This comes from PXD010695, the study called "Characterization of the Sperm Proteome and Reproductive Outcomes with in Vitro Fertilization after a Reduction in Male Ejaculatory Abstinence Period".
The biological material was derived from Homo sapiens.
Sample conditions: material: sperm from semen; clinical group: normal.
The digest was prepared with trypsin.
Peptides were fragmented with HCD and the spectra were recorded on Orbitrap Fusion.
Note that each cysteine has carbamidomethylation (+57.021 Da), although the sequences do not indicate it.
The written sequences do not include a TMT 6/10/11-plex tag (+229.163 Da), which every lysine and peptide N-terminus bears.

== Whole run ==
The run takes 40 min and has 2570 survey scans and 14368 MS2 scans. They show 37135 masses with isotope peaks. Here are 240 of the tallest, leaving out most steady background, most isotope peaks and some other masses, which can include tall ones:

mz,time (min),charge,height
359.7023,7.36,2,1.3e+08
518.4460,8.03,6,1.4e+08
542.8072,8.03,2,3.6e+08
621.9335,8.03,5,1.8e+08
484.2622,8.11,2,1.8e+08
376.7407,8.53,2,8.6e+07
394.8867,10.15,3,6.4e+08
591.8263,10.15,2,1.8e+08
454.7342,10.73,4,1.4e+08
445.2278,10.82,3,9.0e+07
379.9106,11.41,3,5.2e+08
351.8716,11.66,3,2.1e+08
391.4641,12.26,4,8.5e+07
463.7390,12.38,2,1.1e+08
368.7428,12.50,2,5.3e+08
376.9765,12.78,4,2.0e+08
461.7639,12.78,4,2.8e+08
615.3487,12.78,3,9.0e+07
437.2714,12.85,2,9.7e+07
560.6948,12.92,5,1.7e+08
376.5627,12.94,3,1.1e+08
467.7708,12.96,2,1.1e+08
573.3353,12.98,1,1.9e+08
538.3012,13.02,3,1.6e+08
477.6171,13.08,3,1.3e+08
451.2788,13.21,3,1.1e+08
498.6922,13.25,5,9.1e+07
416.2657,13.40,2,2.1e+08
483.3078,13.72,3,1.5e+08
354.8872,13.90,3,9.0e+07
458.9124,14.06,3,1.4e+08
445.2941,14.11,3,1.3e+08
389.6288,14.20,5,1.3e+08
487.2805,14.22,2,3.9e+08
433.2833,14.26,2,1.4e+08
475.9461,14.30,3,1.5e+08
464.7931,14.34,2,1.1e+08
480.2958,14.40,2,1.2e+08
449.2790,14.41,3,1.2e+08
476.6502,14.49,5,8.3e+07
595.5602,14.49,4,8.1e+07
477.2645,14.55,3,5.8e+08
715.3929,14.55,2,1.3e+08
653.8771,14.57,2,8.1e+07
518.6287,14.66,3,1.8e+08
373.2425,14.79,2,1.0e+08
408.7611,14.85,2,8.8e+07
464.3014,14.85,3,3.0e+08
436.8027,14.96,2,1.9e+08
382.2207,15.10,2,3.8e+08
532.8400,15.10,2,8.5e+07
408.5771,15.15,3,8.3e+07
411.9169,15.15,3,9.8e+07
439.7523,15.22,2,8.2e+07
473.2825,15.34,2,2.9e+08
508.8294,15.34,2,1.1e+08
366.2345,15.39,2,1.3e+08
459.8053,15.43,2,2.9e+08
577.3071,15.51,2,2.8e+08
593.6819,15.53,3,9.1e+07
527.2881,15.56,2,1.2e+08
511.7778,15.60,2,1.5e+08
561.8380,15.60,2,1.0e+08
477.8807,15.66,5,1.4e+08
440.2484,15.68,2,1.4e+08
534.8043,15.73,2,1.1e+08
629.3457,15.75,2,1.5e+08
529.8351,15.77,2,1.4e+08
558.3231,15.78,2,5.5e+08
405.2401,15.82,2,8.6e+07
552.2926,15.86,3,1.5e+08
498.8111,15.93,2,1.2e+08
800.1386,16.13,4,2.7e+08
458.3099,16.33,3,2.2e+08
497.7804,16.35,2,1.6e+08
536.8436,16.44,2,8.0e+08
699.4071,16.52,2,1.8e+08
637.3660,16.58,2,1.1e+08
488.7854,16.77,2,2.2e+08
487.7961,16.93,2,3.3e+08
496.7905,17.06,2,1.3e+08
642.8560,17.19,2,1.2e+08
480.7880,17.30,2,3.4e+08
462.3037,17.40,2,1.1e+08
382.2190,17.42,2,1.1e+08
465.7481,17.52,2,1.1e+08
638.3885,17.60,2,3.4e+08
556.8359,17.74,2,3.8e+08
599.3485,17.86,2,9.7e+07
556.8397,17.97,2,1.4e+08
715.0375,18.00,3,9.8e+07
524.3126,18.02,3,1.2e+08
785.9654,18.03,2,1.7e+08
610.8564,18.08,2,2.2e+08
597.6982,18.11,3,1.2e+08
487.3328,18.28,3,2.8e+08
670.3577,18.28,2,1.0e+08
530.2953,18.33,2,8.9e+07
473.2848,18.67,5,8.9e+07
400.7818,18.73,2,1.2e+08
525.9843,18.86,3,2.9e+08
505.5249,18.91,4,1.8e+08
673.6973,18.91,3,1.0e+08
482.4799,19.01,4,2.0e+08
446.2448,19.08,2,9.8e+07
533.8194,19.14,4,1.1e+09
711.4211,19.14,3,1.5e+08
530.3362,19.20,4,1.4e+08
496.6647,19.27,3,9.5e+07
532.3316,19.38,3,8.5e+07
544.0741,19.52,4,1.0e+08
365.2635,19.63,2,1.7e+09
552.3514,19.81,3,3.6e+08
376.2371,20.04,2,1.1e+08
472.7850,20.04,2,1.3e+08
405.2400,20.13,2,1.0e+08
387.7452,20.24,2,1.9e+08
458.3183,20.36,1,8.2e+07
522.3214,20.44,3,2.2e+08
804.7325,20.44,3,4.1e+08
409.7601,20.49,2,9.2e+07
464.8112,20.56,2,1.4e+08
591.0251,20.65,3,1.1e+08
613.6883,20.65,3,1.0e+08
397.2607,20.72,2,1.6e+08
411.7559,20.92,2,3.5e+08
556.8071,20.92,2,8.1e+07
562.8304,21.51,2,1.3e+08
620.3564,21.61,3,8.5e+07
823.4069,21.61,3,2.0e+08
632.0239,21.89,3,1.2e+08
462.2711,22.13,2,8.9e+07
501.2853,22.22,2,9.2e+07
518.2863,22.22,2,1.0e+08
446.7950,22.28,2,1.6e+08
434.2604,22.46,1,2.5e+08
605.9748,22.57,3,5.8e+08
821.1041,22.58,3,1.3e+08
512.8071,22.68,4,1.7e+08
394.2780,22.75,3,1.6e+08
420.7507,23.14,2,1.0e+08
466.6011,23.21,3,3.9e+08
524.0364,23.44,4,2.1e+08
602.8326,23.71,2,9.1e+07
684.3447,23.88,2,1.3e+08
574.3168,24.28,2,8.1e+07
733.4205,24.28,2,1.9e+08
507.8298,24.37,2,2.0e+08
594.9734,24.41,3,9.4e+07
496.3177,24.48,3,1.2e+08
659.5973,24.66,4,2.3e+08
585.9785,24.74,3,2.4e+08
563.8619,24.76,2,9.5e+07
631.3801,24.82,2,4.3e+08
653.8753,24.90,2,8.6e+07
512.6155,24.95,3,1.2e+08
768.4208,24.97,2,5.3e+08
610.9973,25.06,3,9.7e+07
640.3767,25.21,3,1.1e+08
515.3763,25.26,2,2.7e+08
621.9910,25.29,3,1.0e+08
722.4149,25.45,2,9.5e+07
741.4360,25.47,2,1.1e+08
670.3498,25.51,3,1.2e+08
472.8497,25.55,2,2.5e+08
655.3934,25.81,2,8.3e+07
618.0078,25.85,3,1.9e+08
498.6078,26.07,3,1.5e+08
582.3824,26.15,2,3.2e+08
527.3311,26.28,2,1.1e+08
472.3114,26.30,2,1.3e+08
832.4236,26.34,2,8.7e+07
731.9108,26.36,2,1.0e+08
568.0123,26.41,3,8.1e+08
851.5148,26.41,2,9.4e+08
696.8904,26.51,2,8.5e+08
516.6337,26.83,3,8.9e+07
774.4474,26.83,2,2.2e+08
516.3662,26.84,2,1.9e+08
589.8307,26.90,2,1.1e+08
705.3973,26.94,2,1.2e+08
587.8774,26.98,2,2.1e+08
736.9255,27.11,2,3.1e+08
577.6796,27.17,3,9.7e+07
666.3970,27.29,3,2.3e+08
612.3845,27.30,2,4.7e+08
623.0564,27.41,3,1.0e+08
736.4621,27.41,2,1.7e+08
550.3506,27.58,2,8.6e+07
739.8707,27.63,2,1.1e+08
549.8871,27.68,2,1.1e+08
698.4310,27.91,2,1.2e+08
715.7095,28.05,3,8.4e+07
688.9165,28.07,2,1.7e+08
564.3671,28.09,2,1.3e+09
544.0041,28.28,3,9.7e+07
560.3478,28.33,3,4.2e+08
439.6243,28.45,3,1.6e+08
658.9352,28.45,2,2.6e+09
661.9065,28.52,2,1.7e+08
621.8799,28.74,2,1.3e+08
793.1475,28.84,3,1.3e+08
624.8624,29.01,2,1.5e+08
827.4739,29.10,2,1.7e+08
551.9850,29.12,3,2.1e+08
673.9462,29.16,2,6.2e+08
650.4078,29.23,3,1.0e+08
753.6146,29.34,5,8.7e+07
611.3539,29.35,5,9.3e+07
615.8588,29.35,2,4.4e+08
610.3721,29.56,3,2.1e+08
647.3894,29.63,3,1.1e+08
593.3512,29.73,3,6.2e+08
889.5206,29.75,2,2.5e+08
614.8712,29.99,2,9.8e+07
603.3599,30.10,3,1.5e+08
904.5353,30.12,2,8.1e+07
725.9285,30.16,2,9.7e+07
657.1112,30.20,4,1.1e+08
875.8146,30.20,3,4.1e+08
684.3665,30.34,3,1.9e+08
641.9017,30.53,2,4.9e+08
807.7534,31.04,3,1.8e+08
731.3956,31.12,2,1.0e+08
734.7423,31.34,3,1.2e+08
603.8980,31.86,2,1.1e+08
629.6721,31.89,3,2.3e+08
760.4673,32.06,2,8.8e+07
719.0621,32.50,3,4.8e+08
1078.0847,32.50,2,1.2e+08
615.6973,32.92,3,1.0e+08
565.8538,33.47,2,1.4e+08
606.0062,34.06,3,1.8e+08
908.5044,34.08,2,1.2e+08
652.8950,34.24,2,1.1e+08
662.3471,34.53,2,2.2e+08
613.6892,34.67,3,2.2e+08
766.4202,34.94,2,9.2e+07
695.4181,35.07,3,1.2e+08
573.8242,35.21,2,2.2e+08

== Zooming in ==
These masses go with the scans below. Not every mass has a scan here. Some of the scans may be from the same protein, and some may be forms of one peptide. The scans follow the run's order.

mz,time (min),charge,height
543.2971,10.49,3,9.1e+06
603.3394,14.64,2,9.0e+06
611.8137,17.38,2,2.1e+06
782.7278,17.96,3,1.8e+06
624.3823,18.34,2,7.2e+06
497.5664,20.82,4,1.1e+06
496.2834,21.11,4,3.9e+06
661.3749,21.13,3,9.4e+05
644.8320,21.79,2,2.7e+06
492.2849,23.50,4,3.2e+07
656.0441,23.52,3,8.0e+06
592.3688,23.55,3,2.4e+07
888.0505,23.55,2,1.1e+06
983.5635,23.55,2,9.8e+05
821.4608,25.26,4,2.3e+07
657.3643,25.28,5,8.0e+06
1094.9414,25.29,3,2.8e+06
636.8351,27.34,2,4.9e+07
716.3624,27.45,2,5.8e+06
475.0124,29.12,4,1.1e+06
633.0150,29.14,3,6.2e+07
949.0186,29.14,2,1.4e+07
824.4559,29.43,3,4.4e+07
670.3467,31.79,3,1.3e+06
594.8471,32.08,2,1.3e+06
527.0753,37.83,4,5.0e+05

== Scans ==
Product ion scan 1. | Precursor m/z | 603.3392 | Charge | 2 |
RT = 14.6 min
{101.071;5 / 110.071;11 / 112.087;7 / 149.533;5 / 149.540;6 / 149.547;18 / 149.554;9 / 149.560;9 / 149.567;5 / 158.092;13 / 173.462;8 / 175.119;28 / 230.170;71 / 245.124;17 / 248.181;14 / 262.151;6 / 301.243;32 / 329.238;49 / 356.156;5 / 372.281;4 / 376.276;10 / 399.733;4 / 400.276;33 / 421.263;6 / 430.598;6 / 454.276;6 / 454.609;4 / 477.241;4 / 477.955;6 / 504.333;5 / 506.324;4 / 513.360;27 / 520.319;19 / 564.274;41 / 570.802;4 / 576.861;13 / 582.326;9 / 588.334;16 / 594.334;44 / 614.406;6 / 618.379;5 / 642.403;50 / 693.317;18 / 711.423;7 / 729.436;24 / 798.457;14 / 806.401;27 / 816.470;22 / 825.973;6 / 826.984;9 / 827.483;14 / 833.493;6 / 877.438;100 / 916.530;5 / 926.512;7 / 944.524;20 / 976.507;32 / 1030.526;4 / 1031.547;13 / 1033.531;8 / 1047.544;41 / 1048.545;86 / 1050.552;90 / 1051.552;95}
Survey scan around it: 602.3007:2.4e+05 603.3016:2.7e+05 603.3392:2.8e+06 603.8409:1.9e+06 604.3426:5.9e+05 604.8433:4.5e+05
Call: VALESSQSR (confidence 99%)
From: Coiled-coil domain-containing protein 27 (CCDC27, Q2M243)
Ions assigned:
* 101.071 = imm. Q
* 112.087 = imm. R-NH3
* 158.092 = y1-NH3
* 175.119 = y1
* 230.170 = intact tag
* 245.124 = y2-NH3
* 262.151 = y2
* 301.243 = a1
* 329.238 = b1
* 372.281 = a2
* 400.276 = b2
* 477.241 = y4
* 513.360 = b3
* 564.274 = y5
* 594.334 = precursor-H2O 2+
* 614.406 = a4
* 642.403 = b4
* 693.317 = y6
* 711.423 = b5-H2O
* 729.436 = b5
* 798.457 = b6-H2O
* 806.401 = y7
* 816.470 = b6
* 877.438 = y8
* 916.530 = a7
* 926.512 = b7-H2O
* 944.524 = b7

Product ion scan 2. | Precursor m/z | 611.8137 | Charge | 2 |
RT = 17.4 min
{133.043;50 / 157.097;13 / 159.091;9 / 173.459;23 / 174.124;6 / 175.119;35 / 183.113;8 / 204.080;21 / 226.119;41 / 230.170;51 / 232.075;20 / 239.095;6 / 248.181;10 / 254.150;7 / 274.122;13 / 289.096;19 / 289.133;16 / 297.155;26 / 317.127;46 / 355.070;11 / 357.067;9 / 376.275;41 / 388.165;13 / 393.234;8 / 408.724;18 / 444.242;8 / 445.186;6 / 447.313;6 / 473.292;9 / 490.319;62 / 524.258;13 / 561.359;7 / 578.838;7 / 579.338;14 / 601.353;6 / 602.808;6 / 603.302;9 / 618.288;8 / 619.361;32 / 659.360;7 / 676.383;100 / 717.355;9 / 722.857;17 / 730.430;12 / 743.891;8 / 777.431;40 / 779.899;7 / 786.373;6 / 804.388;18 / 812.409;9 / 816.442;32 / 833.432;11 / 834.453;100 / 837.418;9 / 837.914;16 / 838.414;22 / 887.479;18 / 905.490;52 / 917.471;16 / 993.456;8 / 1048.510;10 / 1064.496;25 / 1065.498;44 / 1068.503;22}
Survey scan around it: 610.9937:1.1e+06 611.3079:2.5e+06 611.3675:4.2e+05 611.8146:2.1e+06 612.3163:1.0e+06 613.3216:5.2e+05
Call: GNCGVSIMR (confidence 90%)
From: Uracil phosphoribosyltransferase homolog (UPRT, Q96BW1)
Ions assigned:
* 133.043 = imm. C(cam)
* 175.119 = y1
* 230.170 = intact tag
* 289.133 = y2-NH3
* 602.808 = precursor-H2O 2+
* 603.302 = precursor-NH3 2+
* 618.288 = b4
* 717.355 = b5
* 786.373 = b6-H2O
* 804.388 = b6
* 917.471 = b7
* 1048.510 = b8

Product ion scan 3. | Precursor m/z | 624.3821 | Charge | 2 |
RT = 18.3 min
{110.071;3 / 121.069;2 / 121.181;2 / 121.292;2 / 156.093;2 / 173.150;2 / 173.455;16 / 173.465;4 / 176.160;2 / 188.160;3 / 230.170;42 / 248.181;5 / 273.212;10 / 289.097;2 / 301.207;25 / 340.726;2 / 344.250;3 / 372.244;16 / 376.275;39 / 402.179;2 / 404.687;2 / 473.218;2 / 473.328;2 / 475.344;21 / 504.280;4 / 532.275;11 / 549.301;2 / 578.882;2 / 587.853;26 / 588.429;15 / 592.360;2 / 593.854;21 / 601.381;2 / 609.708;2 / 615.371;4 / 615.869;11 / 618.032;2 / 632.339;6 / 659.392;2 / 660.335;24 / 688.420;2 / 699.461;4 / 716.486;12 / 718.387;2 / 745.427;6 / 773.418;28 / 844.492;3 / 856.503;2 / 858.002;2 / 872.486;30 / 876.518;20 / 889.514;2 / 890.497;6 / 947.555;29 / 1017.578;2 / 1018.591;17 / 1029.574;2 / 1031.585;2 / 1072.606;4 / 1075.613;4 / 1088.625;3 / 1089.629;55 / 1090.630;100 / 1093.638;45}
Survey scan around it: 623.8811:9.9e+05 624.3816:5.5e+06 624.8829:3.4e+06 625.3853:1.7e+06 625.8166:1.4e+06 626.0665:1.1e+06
Call: AACQLVK (confidence 99%)
From: WD repeat-containing protein 37 (WDR37, Q9Y2I8)
Ions assigned:
* 230.170 = intact tag
* 273.212 = a1
* 289.097 = internal-CQ
* 301.207 = b1
* 344.250 = a2
* 372.244 = b2
* 376.275 = y1
* 402.179 = internal-CQL
* 473.218 = internal-ACQL
* 475.344 = y2
* 504.280 = a3
* 532.275 = b3
* 588.429 = y3
* 615.371 = precursor-H2O 2+
* 615.869 = precursor-NH3 2+
* 632.339 = a4
* 660.335 = b4
* 699.461 = y4-NH3
* 716.486 = y4
* 745.427 = a5
* 773.418 = b5
* 844.492 = a6
* 872.486 = b6
* 876.518 = y5
* 947.555 = y6

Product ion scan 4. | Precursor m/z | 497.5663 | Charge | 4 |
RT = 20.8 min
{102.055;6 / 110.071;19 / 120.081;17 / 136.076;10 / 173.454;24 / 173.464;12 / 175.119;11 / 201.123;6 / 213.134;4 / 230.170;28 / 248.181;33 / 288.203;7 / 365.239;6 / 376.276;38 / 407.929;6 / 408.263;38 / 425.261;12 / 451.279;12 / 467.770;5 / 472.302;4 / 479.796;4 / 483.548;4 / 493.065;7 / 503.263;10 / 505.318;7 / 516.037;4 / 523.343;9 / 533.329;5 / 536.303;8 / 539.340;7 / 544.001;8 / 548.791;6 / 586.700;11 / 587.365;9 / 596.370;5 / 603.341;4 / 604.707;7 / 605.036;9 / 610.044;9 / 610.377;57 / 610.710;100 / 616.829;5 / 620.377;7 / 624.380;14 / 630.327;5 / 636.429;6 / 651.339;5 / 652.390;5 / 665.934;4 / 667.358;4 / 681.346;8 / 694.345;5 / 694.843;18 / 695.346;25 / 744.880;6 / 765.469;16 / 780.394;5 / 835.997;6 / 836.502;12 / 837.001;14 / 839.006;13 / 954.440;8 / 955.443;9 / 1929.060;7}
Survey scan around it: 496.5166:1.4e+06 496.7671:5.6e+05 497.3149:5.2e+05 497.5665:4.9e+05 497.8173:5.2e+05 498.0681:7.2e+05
Call: YKKDELFK (confidence 65%) or other (confidence 35%)
From: Centrosomal protein of 41 kDa (CEP41, Q9BYV8), if the peptide is right
Ions assigned:
* 102.055 = imm. E
* 120.081 = imm. F
* 136.076 = imm. Y
* 230.170 = intact tag
* 365.239 = a1
* 376.276 = y1
* 408.263 = b4 3+
* 451.279 = b5 3+
* 493.065 = precursor-H2O 4+
* 523.343 = y2
* 610.377 = y6-H2O 2+
* 636.429 = y3
* 765.469 = y4

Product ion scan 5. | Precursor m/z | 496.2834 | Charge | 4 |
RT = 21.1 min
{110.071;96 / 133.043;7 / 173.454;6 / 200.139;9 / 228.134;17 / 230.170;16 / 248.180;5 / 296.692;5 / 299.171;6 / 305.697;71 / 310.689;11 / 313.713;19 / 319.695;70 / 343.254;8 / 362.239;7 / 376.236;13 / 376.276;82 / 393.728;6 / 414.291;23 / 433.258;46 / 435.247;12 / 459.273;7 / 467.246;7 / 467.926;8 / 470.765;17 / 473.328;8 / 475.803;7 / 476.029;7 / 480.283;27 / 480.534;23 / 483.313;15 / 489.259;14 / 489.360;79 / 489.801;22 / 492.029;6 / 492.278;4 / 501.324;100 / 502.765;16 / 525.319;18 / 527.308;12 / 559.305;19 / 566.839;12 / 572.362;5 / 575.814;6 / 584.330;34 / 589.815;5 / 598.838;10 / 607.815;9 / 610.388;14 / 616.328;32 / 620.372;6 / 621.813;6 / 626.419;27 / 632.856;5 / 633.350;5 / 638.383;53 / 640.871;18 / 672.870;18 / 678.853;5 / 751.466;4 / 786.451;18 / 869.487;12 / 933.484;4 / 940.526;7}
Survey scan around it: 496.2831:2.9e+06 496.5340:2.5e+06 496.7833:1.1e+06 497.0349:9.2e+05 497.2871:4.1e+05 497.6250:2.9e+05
Call: LASHLNLAM(ox)CHLK (confidence 99%)
From: Peptidyl-prolyl cis-trans isomerase FKBP4 (FKBP4, Q02790)
Ions assigned:
* 110.071 = imm. H
* 133.043 = imm. C(cam)
* 200.139 = internal-LN-CO
* 228.134 = internal-LN
* 230.170 = intact tag
* 299.171 = internal-NLA
* 310.689 = b4-H2O 2+
* 313.713 = y3 2+
* 319.695 = b4 2+
* 343.254 = b1
* 376.236 = b5 2+
* 376.276 = y1
* 393.728 = y4 2+
* 414.291 = b2
* 433.258 = b6 2+
* 435.247 = y5-CH4SO 2+
* 467.246 = y5 2+
* 470.765 = y6-CH4SO 2+
* 473.328 = a3
* 480.283 = precursor-CH4SO 4+
* 480.534 = precursor-CH4SO 4+ isotope
* 483.313 = b3-H2O
* 489.360 = y2
* 489.801 = b7 2+
* 492.029 = precursor-NH3 4+
* 492.278 = precursor-NH3 4+ isotope
* 501.324 = b3
* 502.765 = y6 2+
* 525.319 = b8 2+
* 527.308 = y7-CH4SO 2+
* 559.305 = y7 2+
* 584.330 = y8-CH4SO 2+
* 598.838 = b9 2+
* 607.815 = y8-NH3 2+
* 610.388 = a4
* 616.328 = y8 2+
* 620.372 = b4-H2O
* 626.419 = y3
* 638.383 = b4
* 640.871 = y9-CH4SO 2+
* 672.870 = y9 2+
* 678.853 = b10 2+
* 751.466 = b5
* 786.451 = y4
* 869.487 = y5-CH4SO
* 933.484 = y5
* 940.526 = y6-CH4SO

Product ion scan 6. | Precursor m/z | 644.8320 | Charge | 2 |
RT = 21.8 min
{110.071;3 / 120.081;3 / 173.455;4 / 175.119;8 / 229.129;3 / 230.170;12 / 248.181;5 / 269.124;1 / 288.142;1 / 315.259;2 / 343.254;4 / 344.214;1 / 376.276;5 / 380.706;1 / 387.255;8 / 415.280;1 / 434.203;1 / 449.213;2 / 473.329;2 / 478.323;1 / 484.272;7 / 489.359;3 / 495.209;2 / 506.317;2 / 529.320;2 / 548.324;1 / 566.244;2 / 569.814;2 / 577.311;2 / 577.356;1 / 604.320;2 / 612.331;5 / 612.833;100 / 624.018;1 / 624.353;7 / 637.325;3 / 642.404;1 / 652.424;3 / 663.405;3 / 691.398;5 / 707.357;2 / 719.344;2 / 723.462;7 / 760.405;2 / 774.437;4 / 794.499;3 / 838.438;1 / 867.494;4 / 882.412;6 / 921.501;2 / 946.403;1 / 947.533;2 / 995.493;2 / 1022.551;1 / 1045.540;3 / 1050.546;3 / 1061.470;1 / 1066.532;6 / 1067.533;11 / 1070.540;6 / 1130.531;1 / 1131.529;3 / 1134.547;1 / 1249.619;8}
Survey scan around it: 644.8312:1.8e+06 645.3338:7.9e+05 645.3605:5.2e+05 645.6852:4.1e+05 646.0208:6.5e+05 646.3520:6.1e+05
Call: LYANM(ox)FER (confidence 90%)
From: Peptidyl-prolyl cis-trans isomerase FKBP4 (FKBP4, Q02790)
Ions assigned:
* 120.081 = imm. F
* 175.119 = y1
* 230.170 = intact tag
* 315.259 = a1
* 343.254 = b1
* 434.203 = y3-NH3
* 478.323 = a2
* 506.317 = b2
* 577.356 = b3
* 612.833 = precursor-CH4SO 2+
* 663.405 = a4
* 691.398 = b4
* 719.344 = y6-CH4SO
* 774.437 = b5-CH4SO
* 838.438 = b5
* 882.412 = y7-CH4SO
* 921.501 = b6-CH4SO
* 946.403 = y7
* 1050.546 = b7-CH4SO

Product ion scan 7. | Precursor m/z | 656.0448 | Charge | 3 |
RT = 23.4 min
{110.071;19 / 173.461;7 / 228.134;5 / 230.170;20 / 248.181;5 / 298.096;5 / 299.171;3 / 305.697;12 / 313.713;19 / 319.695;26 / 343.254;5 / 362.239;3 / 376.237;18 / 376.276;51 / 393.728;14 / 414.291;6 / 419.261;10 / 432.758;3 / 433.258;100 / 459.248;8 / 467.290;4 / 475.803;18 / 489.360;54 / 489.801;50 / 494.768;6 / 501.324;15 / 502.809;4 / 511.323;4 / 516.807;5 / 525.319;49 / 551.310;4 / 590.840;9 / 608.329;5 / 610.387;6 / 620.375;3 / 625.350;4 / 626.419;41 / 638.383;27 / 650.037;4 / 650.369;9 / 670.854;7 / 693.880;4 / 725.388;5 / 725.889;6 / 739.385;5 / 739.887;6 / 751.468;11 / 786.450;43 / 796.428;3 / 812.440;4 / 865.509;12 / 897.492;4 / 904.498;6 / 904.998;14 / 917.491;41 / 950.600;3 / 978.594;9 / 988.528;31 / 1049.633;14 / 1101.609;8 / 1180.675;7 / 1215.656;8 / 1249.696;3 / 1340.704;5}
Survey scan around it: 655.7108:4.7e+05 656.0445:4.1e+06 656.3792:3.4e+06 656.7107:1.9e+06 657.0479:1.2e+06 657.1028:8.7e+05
Relative to scan 5, this peptide measures about 15.99 Da lighter. Recurring here: that scan's b7 2+, b8 2+, y1, y2, y3, y3 2+, y4 and y4 2+. Moved by the same mass, divided by the ion's charge: scan 5's b9 2+ to 590.840, b10 2+ to 670.854, y5 to 917.491, y5 2+ to 459.248, y6 2+ to 494.768.
Call: LASHLNLAMCHLK (confidence 99%)
From: Peptidyl-prolyl cis-trans isomerase FKBP4 (FKBP4, Q02790)
Ions assigned:
* 110.071 = imm. H
* 228.134 = internal-LN
* 230.170 = intact tag
* 298.096 = internal-CH
* 299.171 = internal-NLA
* 313.713 = y3 2+
* 319.695 = b4 2+
* 343.254 = b1
* 376.237 = b5 2+
* 376.276 = y1
* 393.728 = y4 2+
* 414.291 = b2
* 433.258 = b6 2+
* 459.248 = y5 2+
* 489.360 = y2
* 489.801 = b7 2+
* 494.768 = y6 2+
* 501.324 = b3
* 516.807 = b8-NH3 2+
* 525.319 = b8 2+
* 551.310 = y7 2+
* 590.840 = b9 2+
* 608.329 = y8 2+
* 610.387 = a4
* 620.375 = b4-H2O
* 626.419 = y3
* 638.383 = b4
* 650.037 = precursor-H2O 3+
* 650.369 = precursor-NH3 3+
* 670.854 = b10 2+
* 739.385 = b11 2+
* 739.887 = b11 2+ isotope
* 751.468 = b5
* 786.450 = y4
* 812.440 = y12 2+
* 865.509 = b6
* 917.491 = y5
* 950.600 = a7
* 978.594 = b7
* 988.528 = y6
* 1049.633 = b8
* 1101.609 = y7
* 1180.675 = b9
* 1215.656 = y8
* 1340.704 = b10

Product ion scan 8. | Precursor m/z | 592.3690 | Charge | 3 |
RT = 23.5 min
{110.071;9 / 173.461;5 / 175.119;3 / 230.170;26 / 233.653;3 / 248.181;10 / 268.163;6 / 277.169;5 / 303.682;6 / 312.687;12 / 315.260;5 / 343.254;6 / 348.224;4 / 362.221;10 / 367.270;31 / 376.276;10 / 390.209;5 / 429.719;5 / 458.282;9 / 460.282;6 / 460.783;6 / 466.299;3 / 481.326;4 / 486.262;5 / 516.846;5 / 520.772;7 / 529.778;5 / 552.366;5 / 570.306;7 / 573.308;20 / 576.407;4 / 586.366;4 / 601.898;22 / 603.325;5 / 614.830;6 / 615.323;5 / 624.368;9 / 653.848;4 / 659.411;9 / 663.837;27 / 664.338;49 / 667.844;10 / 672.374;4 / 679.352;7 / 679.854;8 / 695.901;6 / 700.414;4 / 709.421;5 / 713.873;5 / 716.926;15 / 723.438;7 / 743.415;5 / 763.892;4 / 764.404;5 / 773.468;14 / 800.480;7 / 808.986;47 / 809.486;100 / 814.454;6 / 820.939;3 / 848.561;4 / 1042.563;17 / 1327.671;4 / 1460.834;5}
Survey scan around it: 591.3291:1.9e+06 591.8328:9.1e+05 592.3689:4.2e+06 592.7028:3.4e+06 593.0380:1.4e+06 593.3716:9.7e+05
Call: IDDVAALDKK (confidence 99%)
From: Glycogen phosphorylase, liver form (PYGL, P06737)
Ions assigned:
* 230.170 = intact tag
* 315.260 = a1
* 343.254 = b1
* 367.270 = y2 2+
* 376.276 = y1
* 458.282 = b2
* 481.326 = y4 2+
* 516.846 = y5 2+
* 552.366 = y6 2+
* 573.308 = b3
* 586.366 = precursor-H2O 3+
* 601.898 = y7 2+
* 659.411 = y8 2+
* 672.374 = b4
* 700.414 = b9 2+
* 716.926 = y9 2+
* 743.415 = b5
* 814.454 = b6
* 848.561 = y3
* 1042.563 = b8

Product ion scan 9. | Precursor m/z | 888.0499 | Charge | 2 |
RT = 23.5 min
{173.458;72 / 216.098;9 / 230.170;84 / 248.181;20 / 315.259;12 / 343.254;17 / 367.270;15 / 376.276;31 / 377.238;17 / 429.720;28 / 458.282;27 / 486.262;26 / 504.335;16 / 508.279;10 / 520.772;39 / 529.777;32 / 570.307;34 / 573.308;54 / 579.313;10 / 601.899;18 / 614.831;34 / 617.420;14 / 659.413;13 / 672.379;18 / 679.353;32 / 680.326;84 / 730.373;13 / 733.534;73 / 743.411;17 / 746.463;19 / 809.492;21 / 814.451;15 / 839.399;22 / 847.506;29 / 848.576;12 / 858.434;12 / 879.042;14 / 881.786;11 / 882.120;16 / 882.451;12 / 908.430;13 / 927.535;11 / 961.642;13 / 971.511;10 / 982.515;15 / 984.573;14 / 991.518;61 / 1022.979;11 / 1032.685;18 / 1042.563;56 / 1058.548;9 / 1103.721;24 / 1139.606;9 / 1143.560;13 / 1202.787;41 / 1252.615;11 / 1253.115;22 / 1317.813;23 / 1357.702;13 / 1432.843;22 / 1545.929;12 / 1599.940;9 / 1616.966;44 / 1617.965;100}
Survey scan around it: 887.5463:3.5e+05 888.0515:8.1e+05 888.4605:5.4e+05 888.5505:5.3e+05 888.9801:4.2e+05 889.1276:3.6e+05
Same neutral mass as scan 8, at another charge and at about the same time. Recurring here: that scan's b3, b4, b5, b6, b8, y1, y7 2+ and y8 2+.
Call: IDDVAALDKK (confidence 99%)
From: Glycogen phosphorylase, liver form (PYGL, P06737)
Ions assigned:
* 230.170 = intact tag
* 315.259 = a1
* 343.254 = b1
* 376.276 = y1
* 458.282 = b2
* 573.308 = b3
* 601.899 = y7 2+
* 659.413 = y8 2+
* 672.379 = b4
* 733.534 = y2
* 743.411 = b5
* 814.451 = b6
* 879.042 = precursor-H2O 2+
* 927.535 = b7
* 961.642 = y4
* 1032.685 = y5
* 1042.563 = b8
* 1103.721 = y6
* 1202.787 = y7
* 1317.813 = y8
* 1432.843 = y9

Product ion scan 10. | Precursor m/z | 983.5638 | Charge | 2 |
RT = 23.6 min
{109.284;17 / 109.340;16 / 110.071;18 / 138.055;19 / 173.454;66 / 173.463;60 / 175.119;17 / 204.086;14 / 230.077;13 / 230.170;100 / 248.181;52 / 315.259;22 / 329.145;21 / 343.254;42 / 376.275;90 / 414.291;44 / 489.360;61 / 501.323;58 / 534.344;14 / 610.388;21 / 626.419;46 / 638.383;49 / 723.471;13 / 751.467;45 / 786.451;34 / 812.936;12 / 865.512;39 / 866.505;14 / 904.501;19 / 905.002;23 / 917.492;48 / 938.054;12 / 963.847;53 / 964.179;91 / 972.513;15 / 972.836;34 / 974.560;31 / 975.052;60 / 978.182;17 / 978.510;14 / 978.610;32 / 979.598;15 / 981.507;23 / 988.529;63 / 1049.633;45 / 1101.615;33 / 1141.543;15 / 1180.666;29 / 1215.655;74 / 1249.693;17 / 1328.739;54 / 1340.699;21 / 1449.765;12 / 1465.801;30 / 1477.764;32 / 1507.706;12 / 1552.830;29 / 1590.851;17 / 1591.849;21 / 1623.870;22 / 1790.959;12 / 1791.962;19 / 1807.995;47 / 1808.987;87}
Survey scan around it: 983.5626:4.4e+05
The same neutral mass as scan 7, in a different charge state and at about the same time. Shared peaks include that scan's y1, y2, y3, y4, y5, y6, y7 and y8.
Call: LASHLNLAMCHLK (confidence 99%)
From: Peptidyl-prolyl cis-trans isomerase FKBP4 (FKBP4, Q02790)
Ions assigned:
* 110.071 = imm. H
* 230.170 = intact tag
* 315.259 = a1
* 343.254 = b1
* 376.275 = y1
* 414.291 = b2
* 489.360 = y2
* 501.323 = b3
* 610.388 = a4
* 626.419 = y3
* 638.383 = b4
* 723.471 = a5
* 751.467 = b5
* 786.451 = y4
* 865.512 = b6
* 917.492 = y5
* 974.560 = precursor-H2O 2+
* 975.052 = precursor-NH3 2+
* 988.529 = y6
* 1049.633 = b8
* 1101.615 = y7
* 1180.666 = b9
* 1215.655 = y8
* 1328.739 = y9
* 1340.699 = b10
* 1449.765 = a11
* 1465.801 = y10
* 1477.764 = b11
* 1552.830 = y11
* 1590.851 = b12
* 1591.849 = b12 isotope
* 1623.870 = y12

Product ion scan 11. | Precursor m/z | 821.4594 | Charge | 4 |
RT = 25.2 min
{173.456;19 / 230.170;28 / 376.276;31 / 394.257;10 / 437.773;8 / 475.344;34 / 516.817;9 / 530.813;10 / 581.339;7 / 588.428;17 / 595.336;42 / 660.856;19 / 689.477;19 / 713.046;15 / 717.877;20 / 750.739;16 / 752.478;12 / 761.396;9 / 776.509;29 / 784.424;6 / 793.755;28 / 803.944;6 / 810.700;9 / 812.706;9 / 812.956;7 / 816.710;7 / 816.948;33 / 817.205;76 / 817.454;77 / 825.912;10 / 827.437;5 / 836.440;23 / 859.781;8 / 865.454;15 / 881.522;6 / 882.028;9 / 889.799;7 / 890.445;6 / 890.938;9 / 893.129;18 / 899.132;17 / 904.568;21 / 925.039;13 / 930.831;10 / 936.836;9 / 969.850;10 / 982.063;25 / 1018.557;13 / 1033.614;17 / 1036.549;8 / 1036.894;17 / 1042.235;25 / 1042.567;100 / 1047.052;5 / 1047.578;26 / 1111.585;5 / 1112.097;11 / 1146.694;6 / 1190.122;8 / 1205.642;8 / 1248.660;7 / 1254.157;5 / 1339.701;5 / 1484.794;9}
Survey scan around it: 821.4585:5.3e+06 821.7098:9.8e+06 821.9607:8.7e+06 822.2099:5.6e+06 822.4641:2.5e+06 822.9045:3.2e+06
Call: AKESWEMNSEEKLEQSTIVK (confidence 99%)
From: Peptidyl-prolyl cis-trans isomerase FKBP4 (FKBP4, Q02790)
Ions assigned:
* 230.170 = intact tag
* 376.276 = y1
* 394.257 = b3 2+
* 437.773 = b4 2+
* 475.344 = y2
* 530.813 = b5 2+
* 588.428 = y3
* 595.336 = b6 2+
* 660.856 = b7 2+
* 689.477 = y4
* 713.046 = b12 3+
* 717.877 = b8 2+
* 750.739 = b13 3+
* 752.478 = y9 2+
* 761.396 = b9 2+
* 776.509 = y5
* 793.755 = b14 3+
* 816.948 = precursor-H2O 4+
* 817.205 = precursor-NH3 4+
* 817.454 = precursor-NH3 4+ isotope
* 825.912 = b10 2+
* 836.440 = b15 3+
* 865.454 = b16 3+
* 881.522 = y11 2+
* 882.028 = y11 2+ isotope
* 899.132 = b17 3+
* 904.568 = y6
* 925.039 = y12 2+
* 936.836 = b18 3+
* 969.850 = b19 3+
* 982.063 = y13 2+
* 1033.614 = y7
* 1047.578 = y14 2+
* 1112.097 = y15 2+
* 1146.694 = y8
* 1190.122 = b14 2+
* 1248.660 = y17 2+
* 1254.157 = b15 2+

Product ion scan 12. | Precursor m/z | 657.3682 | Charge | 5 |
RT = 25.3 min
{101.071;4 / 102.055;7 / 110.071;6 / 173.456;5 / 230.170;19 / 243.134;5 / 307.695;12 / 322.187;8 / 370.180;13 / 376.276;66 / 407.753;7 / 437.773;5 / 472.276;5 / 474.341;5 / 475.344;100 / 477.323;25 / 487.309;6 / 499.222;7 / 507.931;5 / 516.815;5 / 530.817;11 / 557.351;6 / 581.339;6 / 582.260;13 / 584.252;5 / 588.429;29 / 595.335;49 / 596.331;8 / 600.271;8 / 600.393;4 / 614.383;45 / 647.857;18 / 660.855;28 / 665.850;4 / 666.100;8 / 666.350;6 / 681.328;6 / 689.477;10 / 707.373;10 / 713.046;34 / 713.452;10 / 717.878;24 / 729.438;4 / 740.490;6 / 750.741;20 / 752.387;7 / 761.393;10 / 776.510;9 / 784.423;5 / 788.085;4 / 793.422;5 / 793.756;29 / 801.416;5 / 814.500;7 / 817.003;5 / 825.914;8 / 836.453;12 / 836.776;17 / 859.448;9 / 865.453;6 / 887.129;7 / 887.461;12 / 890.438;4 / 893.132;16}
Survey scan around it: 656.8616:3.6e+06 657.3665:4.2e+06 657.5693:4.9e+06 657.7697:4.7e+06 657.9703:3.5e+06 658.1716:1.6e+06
Same neutral mass as scan 11, in a different charge state and at about the same time. Shared peaks include that scan's b13 3+, b14 3+, b16 3+, y1, y2, y3, y4 and y5.
Call: AKESWEMNSEEKLEQSTIVK (confidence 99%)
From: Peptidyl-prolyl cis-trans isomerase FKBP4 (FKBP4, Q02790)
Ions assigned:
* 101.071 = imm. Q
* 102.055 = imm. E
* 230.170 = intact tag
* 243.134 = internal-LE
* 376.276 = y1
* 437.773 = b4 2+
* 475.344 = y2
* 487.309 = internal-KE
* 530.817 = b5 2+
* 588.429 = y3
* 595.335 = b6 2+
* 600.393 = internal-EKL
* 660.855 = b7 2+
* 689.477 = y4
* 713.046 = b12 3+
* 717.878 = b8 2+
* 729.438 = internal-EEKL
* 750.741 = b13 3+
* 752.387 = b9-H2O 2+
* 761.393 = b9 2+
* 776.510 = y5
* 793.756 = b14 3+
* 817.003 = y10 2+
* 825.914 = b10 2+
* 865.453 = b16 3+
* 890.438 = b11 2+

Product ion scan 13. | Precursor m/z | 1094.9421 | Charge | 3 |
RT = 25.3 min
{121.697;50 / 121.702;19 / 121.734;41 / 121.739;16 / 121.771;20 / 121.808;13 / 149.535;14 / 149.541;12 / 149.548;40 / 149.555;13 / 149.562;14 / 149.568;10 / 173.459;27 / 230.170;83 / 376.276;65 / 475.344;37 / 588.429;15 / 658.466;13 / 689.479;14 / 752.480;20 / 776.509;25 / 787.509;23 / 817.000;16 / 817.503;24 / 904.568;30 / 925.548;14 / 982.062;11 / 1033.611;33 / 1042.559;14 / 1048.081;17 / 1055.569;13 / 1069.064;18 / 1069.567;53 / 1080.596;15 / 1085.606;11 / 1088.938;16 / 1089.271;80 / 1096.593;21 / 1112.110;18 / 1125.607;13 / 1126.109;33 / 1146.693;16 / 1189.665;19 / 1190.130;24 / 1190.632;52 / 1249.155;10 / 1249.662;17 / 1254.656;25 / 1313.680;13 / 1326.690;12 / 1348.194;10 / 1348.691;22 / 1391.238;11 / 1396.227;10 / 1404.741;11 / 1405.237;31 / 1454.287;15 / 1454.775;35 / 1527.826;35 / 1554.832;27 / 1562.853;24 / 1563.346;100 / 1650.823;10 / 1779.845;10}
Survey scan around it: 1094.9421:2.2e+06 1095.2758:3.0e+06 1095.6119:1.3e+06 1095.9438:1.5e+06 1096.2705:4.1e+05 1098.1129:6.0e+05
Same neutral mass as scan 12, at another charge and at about the same time. The peaks in common include scan 12's y1, y2, y3, y4, y5 and y10 2+.
Call: AKESWEMNSEEKLEQSTIVK (confidence 99%)
From: Peptidyl-prolyl cis-trans isomerase FKBP4 (FKBP4, Q02790)
Ions assigned:
* 230.170 = intact tag
* 376.276 = y1
* 475.344 = y2
* 588.429 = y3
* 658.466 = b2
* 689.479 = y4
* 752.480 = y9 2+
* 776.509 = y5
* 787.509 = b3
* 817.000 = y10 2+
* 817.503 = y10 2+ isotope
* 904.568 = y6
* 982.062 = y13 2+
* 1033.611 = y7
* 1069.064 = b12 2+
* 1088.938 = precursor-H2O 3+
* 1089.271 = precursor-NH3 3+
* 1112.110 = y15 2+
* 1125.607 = b13 2+
* 1126.109 = b13 2+ isotope
* 1146.693 = y8
* 1189.665 = b6
* 1190.130 = b14 2+
* 1190.632 = b14 2+ isotope
* 1348.194 = b17 2+
* 1348.691 = b17 2+ isotope
* 1396.227 = b18-NH3 2+
* 1404.741 = b18 2+
* 1405.237 = b18 2+ isotope
* 1454.287 = b19 2+
* 1650.823 = b10

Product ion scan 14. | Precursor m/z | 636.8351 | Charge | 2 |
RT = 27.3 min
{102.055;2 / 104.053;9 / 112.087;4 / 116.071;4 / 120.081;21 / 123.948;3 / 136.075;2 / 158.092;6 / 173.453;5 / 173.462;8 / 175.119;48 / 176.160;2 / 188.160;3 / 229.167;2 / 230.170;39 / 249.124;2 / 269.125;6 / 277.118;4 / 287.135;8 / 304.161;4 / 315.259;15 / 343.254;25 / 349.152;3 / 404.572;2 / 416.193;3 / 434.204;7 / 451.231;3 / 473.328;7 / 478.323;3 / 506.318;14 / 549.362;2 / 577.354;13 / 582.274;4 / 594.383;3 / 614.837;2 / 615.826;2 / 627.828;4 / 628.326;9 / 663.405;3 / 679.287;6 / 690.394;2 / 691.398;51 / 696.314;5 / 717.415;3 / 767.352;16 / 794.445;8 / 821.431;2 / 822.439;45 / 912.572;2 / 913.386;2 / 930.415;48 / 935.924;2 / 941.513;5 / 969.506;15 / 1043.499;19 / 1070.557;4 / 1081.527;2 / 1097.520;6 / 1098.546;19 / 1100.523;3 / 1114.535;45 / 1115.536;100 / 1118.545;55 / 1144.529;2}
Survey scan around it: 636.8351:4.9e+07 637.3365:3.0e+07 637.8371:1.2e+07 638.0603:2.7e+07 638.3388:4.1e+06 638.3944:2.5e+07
Relative to scan 6, the neutral mass is about 15.99 Da lighter. Shared peaks include that scan's b1, b2, b3, b4 and y1. Shifted by that mass: that scan's b5 to 822.439, y7 to 930.415.
Call: LYANMFER (confidence 99%)
From: Peptidyl-prolyl cis-trans isomerase FKBP4 (FKBP4, Q02790)
Ions assigned:
* 102.055 = imm. E
* 104.053 = imm. M
* 112.087 = imm. R-NH3
* 120.081 = imm. F
* 136.075 = imm. Y
* 158.092 = y1-NH3
* 175.119 = y1
* 230.170 = intact tag
* 249.124 = internal-FE-CO
* 277.118 = internal-FE
* 287.135 = y2-NH3
* 304.161 = y2
* 315.259 = a1
* 343.254 = b1
* 349.152 = internal-YAN
* 434.204 = y3-NH3
* 451.231 = y3
* 478.323 = a2
* 506.318 = b2
* 549.362 = a3
* 577.354 = b3
* 582.274 = y4
* 627.828 = precursor-H2O 2+
* 628.326 = precursor-NH3 2+
* 663.405 = a4
* 679.287 = y5-NH3
* 691.398 = b4
* 696.314 = y5
* 767.352 = y6
* 794.445 = a5
* 822.439 = b5
* 913.386 = y7-NH3
* 930.415 = y7
* 941.513 = a6
* 969.506 = b6
* 1070.557 = a7
* 1081.527 = b7-NH3
* 1098.546 = b7

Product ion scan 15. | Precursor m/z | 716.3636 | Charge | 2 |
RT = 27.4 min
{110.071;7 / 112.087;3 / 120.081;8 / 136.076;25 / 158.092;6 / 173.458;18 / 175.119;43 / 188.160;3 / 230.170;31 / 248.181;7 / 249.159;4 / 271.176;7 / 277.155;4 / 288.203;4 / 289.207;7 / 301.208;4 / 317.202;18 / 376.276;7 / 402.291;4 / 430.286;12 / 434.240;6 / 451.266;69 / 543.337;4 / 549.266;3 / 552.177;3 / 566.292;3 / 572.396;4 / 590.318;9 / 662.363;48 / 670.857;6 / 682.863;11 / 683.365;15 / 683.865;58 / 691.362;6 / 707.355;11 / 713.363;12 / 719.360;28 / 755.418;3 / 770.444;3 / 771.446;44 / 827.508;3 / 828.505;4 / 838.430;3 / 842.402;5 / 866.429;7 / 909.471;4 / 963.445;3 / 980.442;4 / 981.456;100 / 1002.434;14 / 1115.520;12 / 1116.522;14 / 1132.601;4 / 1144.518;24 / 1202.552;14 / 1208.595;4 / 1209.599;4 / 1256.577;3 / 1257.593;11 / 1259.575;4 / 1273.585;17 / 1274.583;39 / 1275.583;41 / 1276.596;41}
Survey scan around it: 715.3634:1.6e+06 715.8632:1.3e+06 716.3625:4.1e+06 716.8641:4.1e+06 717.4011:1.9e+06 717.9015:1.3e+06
Call: SICEFDYLR (confidence 99%)
From: Coiled-coil domain-containing protein 27 (CCDC27, Q2M243)
Ions assigned:
* 112.087 = imm. R-NH3
* 120.081 = imm. F
* 136.076 = imm. Y
* 158.092 = y1-NH3
* 175.119 = y1
* 230.170 = intact tag
* 249.159 = internal-YL-CO
* 271.176 = y2-NH3
* 277.155 = internal-YL
* 288.203 = y2
* 289.207 = a1
* 317.202 = b1
* 402.291 = a2
* 430.286 = b2
* 434.240 = y3-NH3
* 451.266 = y3
* 549.266 = y4-NH3
* 552.177 = internal-CEFD
* 566.292 = y4
* 590.318 = b3
* 691.362 = a4
* 707.355 = precursor-H2O 2+
* 713.363 = y5
* 719.360 = b4
* 838.430 = a5
* 842.402 = y6
* 866.429 = b5
* 963.445 = b6-H2O
* 981.456 = b6
* 1002.434 = y7
* 1115.520 = y8
* 1116.522 = a7
* 1144.518 = b7
* 1257.593 = b8
Apparently also in the isolation window: ALELDPNLYR/2 at m/z 716.90, with b3 543.337, y5 662.363, b5 771.446, y9 1132.601

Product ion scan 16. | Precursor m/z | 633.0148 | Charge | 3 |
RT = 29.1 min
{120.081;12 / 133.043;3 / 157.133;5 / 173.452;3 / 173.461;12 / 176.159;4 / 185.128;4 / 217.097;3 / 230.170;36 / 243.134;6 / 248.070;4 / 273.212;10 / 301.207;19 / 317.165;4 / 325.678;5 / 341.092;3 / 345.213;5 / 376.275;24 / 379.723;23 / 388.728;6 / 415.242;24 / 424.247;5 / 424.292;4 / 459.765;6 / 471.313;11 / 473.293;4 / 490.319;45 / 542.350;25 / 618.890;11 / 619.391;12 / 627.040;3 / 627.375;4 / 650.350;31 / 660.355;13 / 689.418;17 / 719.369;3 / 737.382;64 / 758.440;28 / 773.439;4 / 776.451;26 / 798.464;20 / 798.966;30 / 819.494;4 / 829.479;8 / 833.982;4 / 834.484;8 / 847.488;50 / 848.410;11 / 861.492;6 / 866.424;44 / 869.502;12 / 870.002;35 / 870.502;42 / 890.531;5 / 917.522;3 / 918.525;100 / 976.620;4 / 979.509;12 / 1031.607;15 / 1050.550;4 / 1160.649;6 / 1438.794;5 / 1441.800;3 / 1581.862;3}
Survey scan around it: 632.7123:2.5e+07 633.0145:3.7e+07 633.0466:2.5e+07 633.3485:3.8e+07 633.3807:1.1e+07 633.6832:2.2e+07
Call: LQAFSAAIESCNK (confidence 99%)
From: Peptidyl-prolyl cis-trans isomerase FKBP4 (FKBP4, Q02790)
Ions assigned:
* 120.081 = imm. F
* 133.043 = imm. C(cam)
* 157.133 = internal-AI-CO
* 185.128 = internal-AI
* 230.170 = intact tag
* 243.134 = internal-IE
* 248.070 = internal-SC
* 317.165 = y3-NH3 2+
* 325.678 = y3 2+
* 376.275 = y1
* 471.313 = b2
* 473.293 = y2-NH3
* 490.319 = y2
* 542.350 = b3
* 650.350 = y3
* 689.418 = b4
* 719.369 = y4-H2O
* 737.382 = y4
* 758.440 = b5-H2O
* 776.451 = b5
* 819.494 = a6
* 829.479 = b6-H2O
* 847.488 = b6
* 848.410 = y5-H2O
* 866.424 = y5
* 890.531 = a7
* 918.525 = b7
* 979.509 = y6
* 1031.607 = b8
* 1050.550 = y7
* 1160.649 = b9

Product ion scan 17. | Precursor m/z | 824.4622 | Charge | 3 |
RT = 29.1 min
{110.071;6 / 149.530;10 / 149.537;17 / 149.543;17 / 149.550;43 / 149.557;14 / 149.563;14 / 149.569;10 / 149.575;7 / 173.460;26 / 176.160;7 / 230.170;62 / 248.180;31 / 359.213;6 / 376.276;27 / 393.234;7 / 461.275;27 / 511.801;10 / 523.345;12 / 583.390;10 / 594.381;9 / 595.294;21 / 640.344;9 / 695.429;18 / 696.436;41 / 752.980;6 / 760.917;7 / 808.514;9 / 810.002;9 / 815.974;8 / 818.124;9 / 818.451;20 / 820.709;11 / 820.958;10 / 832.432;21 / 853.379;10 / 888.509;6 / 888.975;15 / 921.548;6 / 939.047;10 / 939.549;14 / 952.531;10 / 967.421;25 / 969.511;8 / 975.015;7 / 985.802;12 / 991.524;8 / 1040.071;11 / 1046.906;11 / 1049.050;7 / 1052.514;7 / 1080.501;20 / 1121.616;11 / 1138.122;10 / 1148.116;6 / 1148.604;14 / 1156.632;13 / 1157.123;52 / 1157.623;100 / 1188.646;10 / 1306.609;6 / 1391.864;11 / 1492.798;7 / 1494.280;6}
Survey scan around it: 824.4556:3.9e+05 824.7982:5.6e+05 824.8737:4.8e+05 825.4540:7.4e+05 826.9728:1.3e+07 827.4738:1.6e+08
Call: YSDEENLPEKLTAFK (confidence 99%)
From: Allograft inflammatory factor 1-like (AIF1L, Q9BQI0)
Ions assigned:
* 230.170 = intact tag
* 376.276 = y1
* 393.234 = b1
* 523.345 = y2
* 583.390 = y6 2+
* 594.381 = y3
* 595.294 = b3
* 695.429 = y4
* 696.436 = y8 2+
* 752.980 = y9 2+
* 808.514 = y5
* 810.002 = y10 2+
* 818.451 = precursor-H2O 3+
* 832.432 = b10 2+
* 853.379 = b5
* 888.975 = b11 2+
* 939.047 = y12 2+
* 939.549 = y12 2+ isotope
* 967.421 = b6
* 975.015 = b13 2+
* 1040.071 = y14 2+
* 1052.514 = a7
* 1080.501 = b7
* 1306.609 = b9
* 1391.864 = y8

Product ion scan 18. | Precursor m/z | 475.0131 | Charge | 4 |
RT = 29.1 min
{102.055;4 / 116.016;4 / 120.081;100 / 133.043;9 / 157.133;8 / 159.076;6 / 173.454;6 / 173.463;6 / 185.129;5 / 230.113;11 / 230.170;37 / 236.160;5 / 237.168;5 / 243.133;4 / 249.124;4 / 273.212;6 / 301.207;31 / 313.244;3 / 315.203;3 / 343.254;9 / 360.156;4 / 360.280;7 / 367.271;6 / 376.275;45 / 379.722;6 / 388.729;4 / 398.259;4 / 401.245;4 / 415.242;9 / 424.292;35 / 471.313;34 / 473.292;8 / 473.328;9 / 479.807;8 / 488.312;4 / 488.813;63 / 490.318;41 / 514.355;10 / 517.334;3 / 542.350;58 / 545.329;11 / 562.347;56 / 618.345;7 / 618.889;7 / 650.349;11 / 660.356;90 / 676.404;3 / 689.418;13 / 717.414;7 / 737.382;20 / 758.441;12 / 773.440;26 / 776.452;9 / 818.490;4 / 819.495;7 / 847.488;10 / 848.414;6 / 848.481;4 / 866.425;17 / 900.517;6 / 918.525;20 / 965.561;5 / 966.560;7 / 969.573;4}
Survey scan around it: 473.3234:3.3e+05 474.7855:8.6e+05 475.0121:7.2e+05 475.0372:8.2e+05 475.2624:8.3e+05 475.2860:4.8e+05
Same neutral mass as scan 16, in a different charge state and at about the same time. Recurring here: scan 16's b5, b6, b7, y1, y2, y3, y4 and y5.
Call: LQAFSAAIESCNK (confidence 99%)
From: Peptidyl-prolyl cis-trans isomerase FKBP4 (FKBP4, Q02790)
Ions assigned:
* 102.055 = imm. E
* 120.081 = imm. F
* 133.043 = imm. C(cam)
* 157.133 = internal-AI-CO
* 159.076 = internal-SA
* 185.129 = internal-AI
* 230.113 = internal-SAA
* 230.170 = intact tag
* 243.133 = internal-IE
* 343.254 = b1
* 376.275 = y1
* 471.313 = b2
* 473.292 = y2-NH3
* 490.318 = y2
* 514.355 = a3
* 542.350 = b3
* 650.349 = y3
* 689.418 = b4
* 737.382 = y4
* 758.441 = b5-H2O
* 776.452 = b5
* 819.495 = a6
* 847.488 = b6
* 848.414 = y5-H2O
* 866.425 = y5
* 900.517 = b7-H2O
* 918.525 = b7

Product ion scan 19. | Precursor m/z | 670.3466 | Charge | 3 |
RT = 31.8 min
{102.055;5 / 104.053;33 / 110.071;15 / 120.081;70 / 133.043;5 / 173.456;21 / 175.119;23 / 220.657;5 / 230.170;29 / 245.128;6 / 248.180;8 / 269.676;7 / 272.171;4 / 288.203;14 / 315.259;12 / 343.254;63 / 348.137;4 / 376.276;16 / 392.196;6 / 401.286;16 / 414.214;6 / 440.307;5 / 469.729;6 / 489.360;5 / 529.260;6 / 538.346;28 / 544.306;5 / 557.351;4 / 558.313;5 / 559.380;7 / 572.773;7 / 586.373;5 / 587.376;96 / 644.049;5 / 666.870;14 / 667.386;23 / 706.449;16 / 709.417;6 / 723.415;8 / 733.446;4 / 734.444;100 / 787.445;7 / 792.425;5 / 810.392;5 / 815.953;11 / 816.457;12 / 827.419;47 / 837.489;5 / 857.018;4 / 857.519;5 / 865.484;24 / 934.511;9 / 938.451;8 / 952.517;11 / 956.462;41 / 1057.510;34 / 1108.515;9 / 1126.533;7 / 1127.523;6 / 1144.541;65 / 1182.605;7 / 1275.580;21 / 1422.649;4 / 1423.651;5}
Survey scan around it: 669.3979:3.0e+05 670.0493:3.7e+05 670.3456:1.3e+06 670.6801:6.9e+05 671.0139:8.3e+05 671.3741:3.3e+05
Call: IPFFMSTECEHLIR (confidence 99%)
From: Serine/threonine-protein kinase SIK3 (SIK3, Q9Y2K2)
Ions assigned:
* 102.055 = imm. E
* 104.053 = imm. M
* 110.071 = imm. H
* 120.081 = imm. F
* 133.043 = imm. C(cam)
* 175.119 = y1
* 230.170 = intact tag
* 245.128 = internal-PF
* 269.676 = y4 2+
* 288.203 = y2
* 315.259 = a1
* 343.254 = b1
* 392.196 = internal-PFF
* 401.286 = y3
* 414.214 = y6 2+
* 440.307 = b2
* 469.729 = y7-H2O 2+
* 529.260 = y8 2+
* 538.346 = y4
* 559.380 = a3
* 572.773 = y9 2+
* 587.376 = b3
* 667.386 = y5
* 706.449 = a4
* 734.444 = b4
* 810.392 = y6-NH3
* 827.419 = y6
* 837.489 = a5
* 865.484 = b5
* 934.511 = b6-H2O
* 938.451 = y7-H2O
* 952.517 = b6
* 956.462 = y7
* 1057.510 = y8
* 1126.533 = y9-H2O
* 1127.523 = y9-NH3
* 1144.541 = y9
* 1182.605 = b8
* 1275.580 = y10
* 1422.649 = y11
* 1423.651 = y11 isotope

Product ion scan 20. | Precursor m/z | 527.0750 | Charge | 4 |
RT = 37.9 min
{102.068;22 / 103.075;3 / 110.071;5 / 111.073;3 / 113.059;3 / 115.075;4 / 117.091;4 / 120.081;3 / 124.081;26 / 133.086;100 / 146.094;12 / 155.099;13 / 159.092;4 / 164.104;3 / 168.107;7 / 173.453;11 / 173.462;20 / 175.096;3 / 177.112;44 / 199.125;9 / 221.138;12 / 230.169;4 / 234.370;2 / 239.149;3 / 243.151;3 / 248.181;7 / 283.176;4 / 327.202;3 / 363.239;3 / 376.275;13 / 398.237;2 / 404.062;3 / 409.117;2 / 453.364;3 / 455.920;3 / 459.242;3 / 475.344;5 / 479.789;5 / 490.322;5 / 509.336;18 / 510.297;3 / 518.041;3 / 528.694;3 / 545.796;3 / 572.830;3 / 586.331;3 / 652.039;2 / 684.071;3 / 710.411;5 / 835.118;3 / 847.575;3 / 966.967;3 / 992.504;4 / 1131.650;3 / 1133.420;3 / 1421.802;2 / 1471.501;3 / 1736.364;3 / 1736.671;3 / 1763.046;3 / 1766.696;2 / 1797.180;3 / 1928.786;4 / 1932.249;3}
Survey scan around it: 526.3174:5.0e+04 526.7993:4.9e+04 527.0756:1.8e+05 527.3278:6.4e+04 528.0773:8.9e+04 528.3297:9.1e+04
Call: none found

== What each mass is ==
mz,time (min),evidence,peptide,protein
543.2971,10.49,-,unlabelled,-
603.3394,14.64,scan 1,VALESSQSR,CCDC27
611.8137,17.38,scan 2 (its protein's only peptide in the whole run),GNCGVSIMR,UPRT (rests on one peptide)
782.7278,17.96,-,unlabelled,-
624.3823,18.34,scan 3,AACQLVK,WDR37
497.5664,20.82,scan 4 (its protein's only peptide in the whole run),YKKDELFK (uncertain),"CEP41, if the peptide is right (rests on one peptide)"
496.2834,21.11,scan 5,LASHLNLAM(ox)CHLK,FKBP4
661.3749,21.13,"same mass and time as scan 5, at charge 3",LASHLNLAM(ox)CHLK,FKBP4
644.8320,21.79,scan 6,LYANM(ox)FER,FKBP4
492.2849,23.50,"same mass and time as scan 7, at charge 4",LASHLNLAMCHLK,FKBP4
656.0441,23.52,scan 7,LASHLNLAMCHLK,FKBP4
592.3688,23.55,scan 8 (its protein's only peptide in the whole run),IDDVAALDKK,PYGL (rests on one peptide)
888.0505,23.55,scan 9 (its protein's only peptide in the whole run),IDDVAALDKK,PYGL (rests on one peptide)
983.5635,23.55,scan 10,LASHLNLAMCHLK,FKBP4
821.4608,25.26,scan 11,AKESWEMNSEEKLEQSTIVK,FKBP4
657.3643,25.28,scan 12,AKESWEMNSEEKLEQSTIVK,FKBP4
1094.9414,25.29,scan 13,AKESWEMNSEEKLEQSTIVK,FKBP4
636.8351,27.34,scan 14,LYANMFER,FKBP4
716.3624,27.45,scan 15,SICEFDYLR,CCDC27
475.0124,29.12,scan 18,LQAFSAAIESCNK,FKBP4
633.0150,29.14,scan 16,LQAFSAAIESCNK,FKBP4
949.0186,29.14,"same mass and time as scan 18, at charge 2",LQAFSAAIESCNK,FKBP4
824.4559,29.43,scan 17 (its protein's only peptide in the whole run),YSDEENLPEKLTAFK,AIF1L (rests on one peptide)
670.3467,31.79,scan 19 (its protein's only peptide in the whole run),IPFFMSTECEHLIR,SIK3 (rests on one peptide)
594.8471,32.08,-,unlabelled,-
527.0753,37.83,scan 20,unlabelled,-

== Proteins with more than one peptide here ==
- Scans 1 and 15: 2 peptides of Coiled-coil domain-containing protein 27 (CCDC27, Q2M243). These scans cover residues 193-201 and 573-581 of its 656 residues.
- Scans 5, 6, 7, 10, 11, 12, 13, 14, 16 and 18: 4 peptides of Peptidyl-prolyl cis-trans isomerase FKBP4 (FKBP4, Q02790). These scans cover residues 255-274, 319-344 and 410-417 of its 459 residues.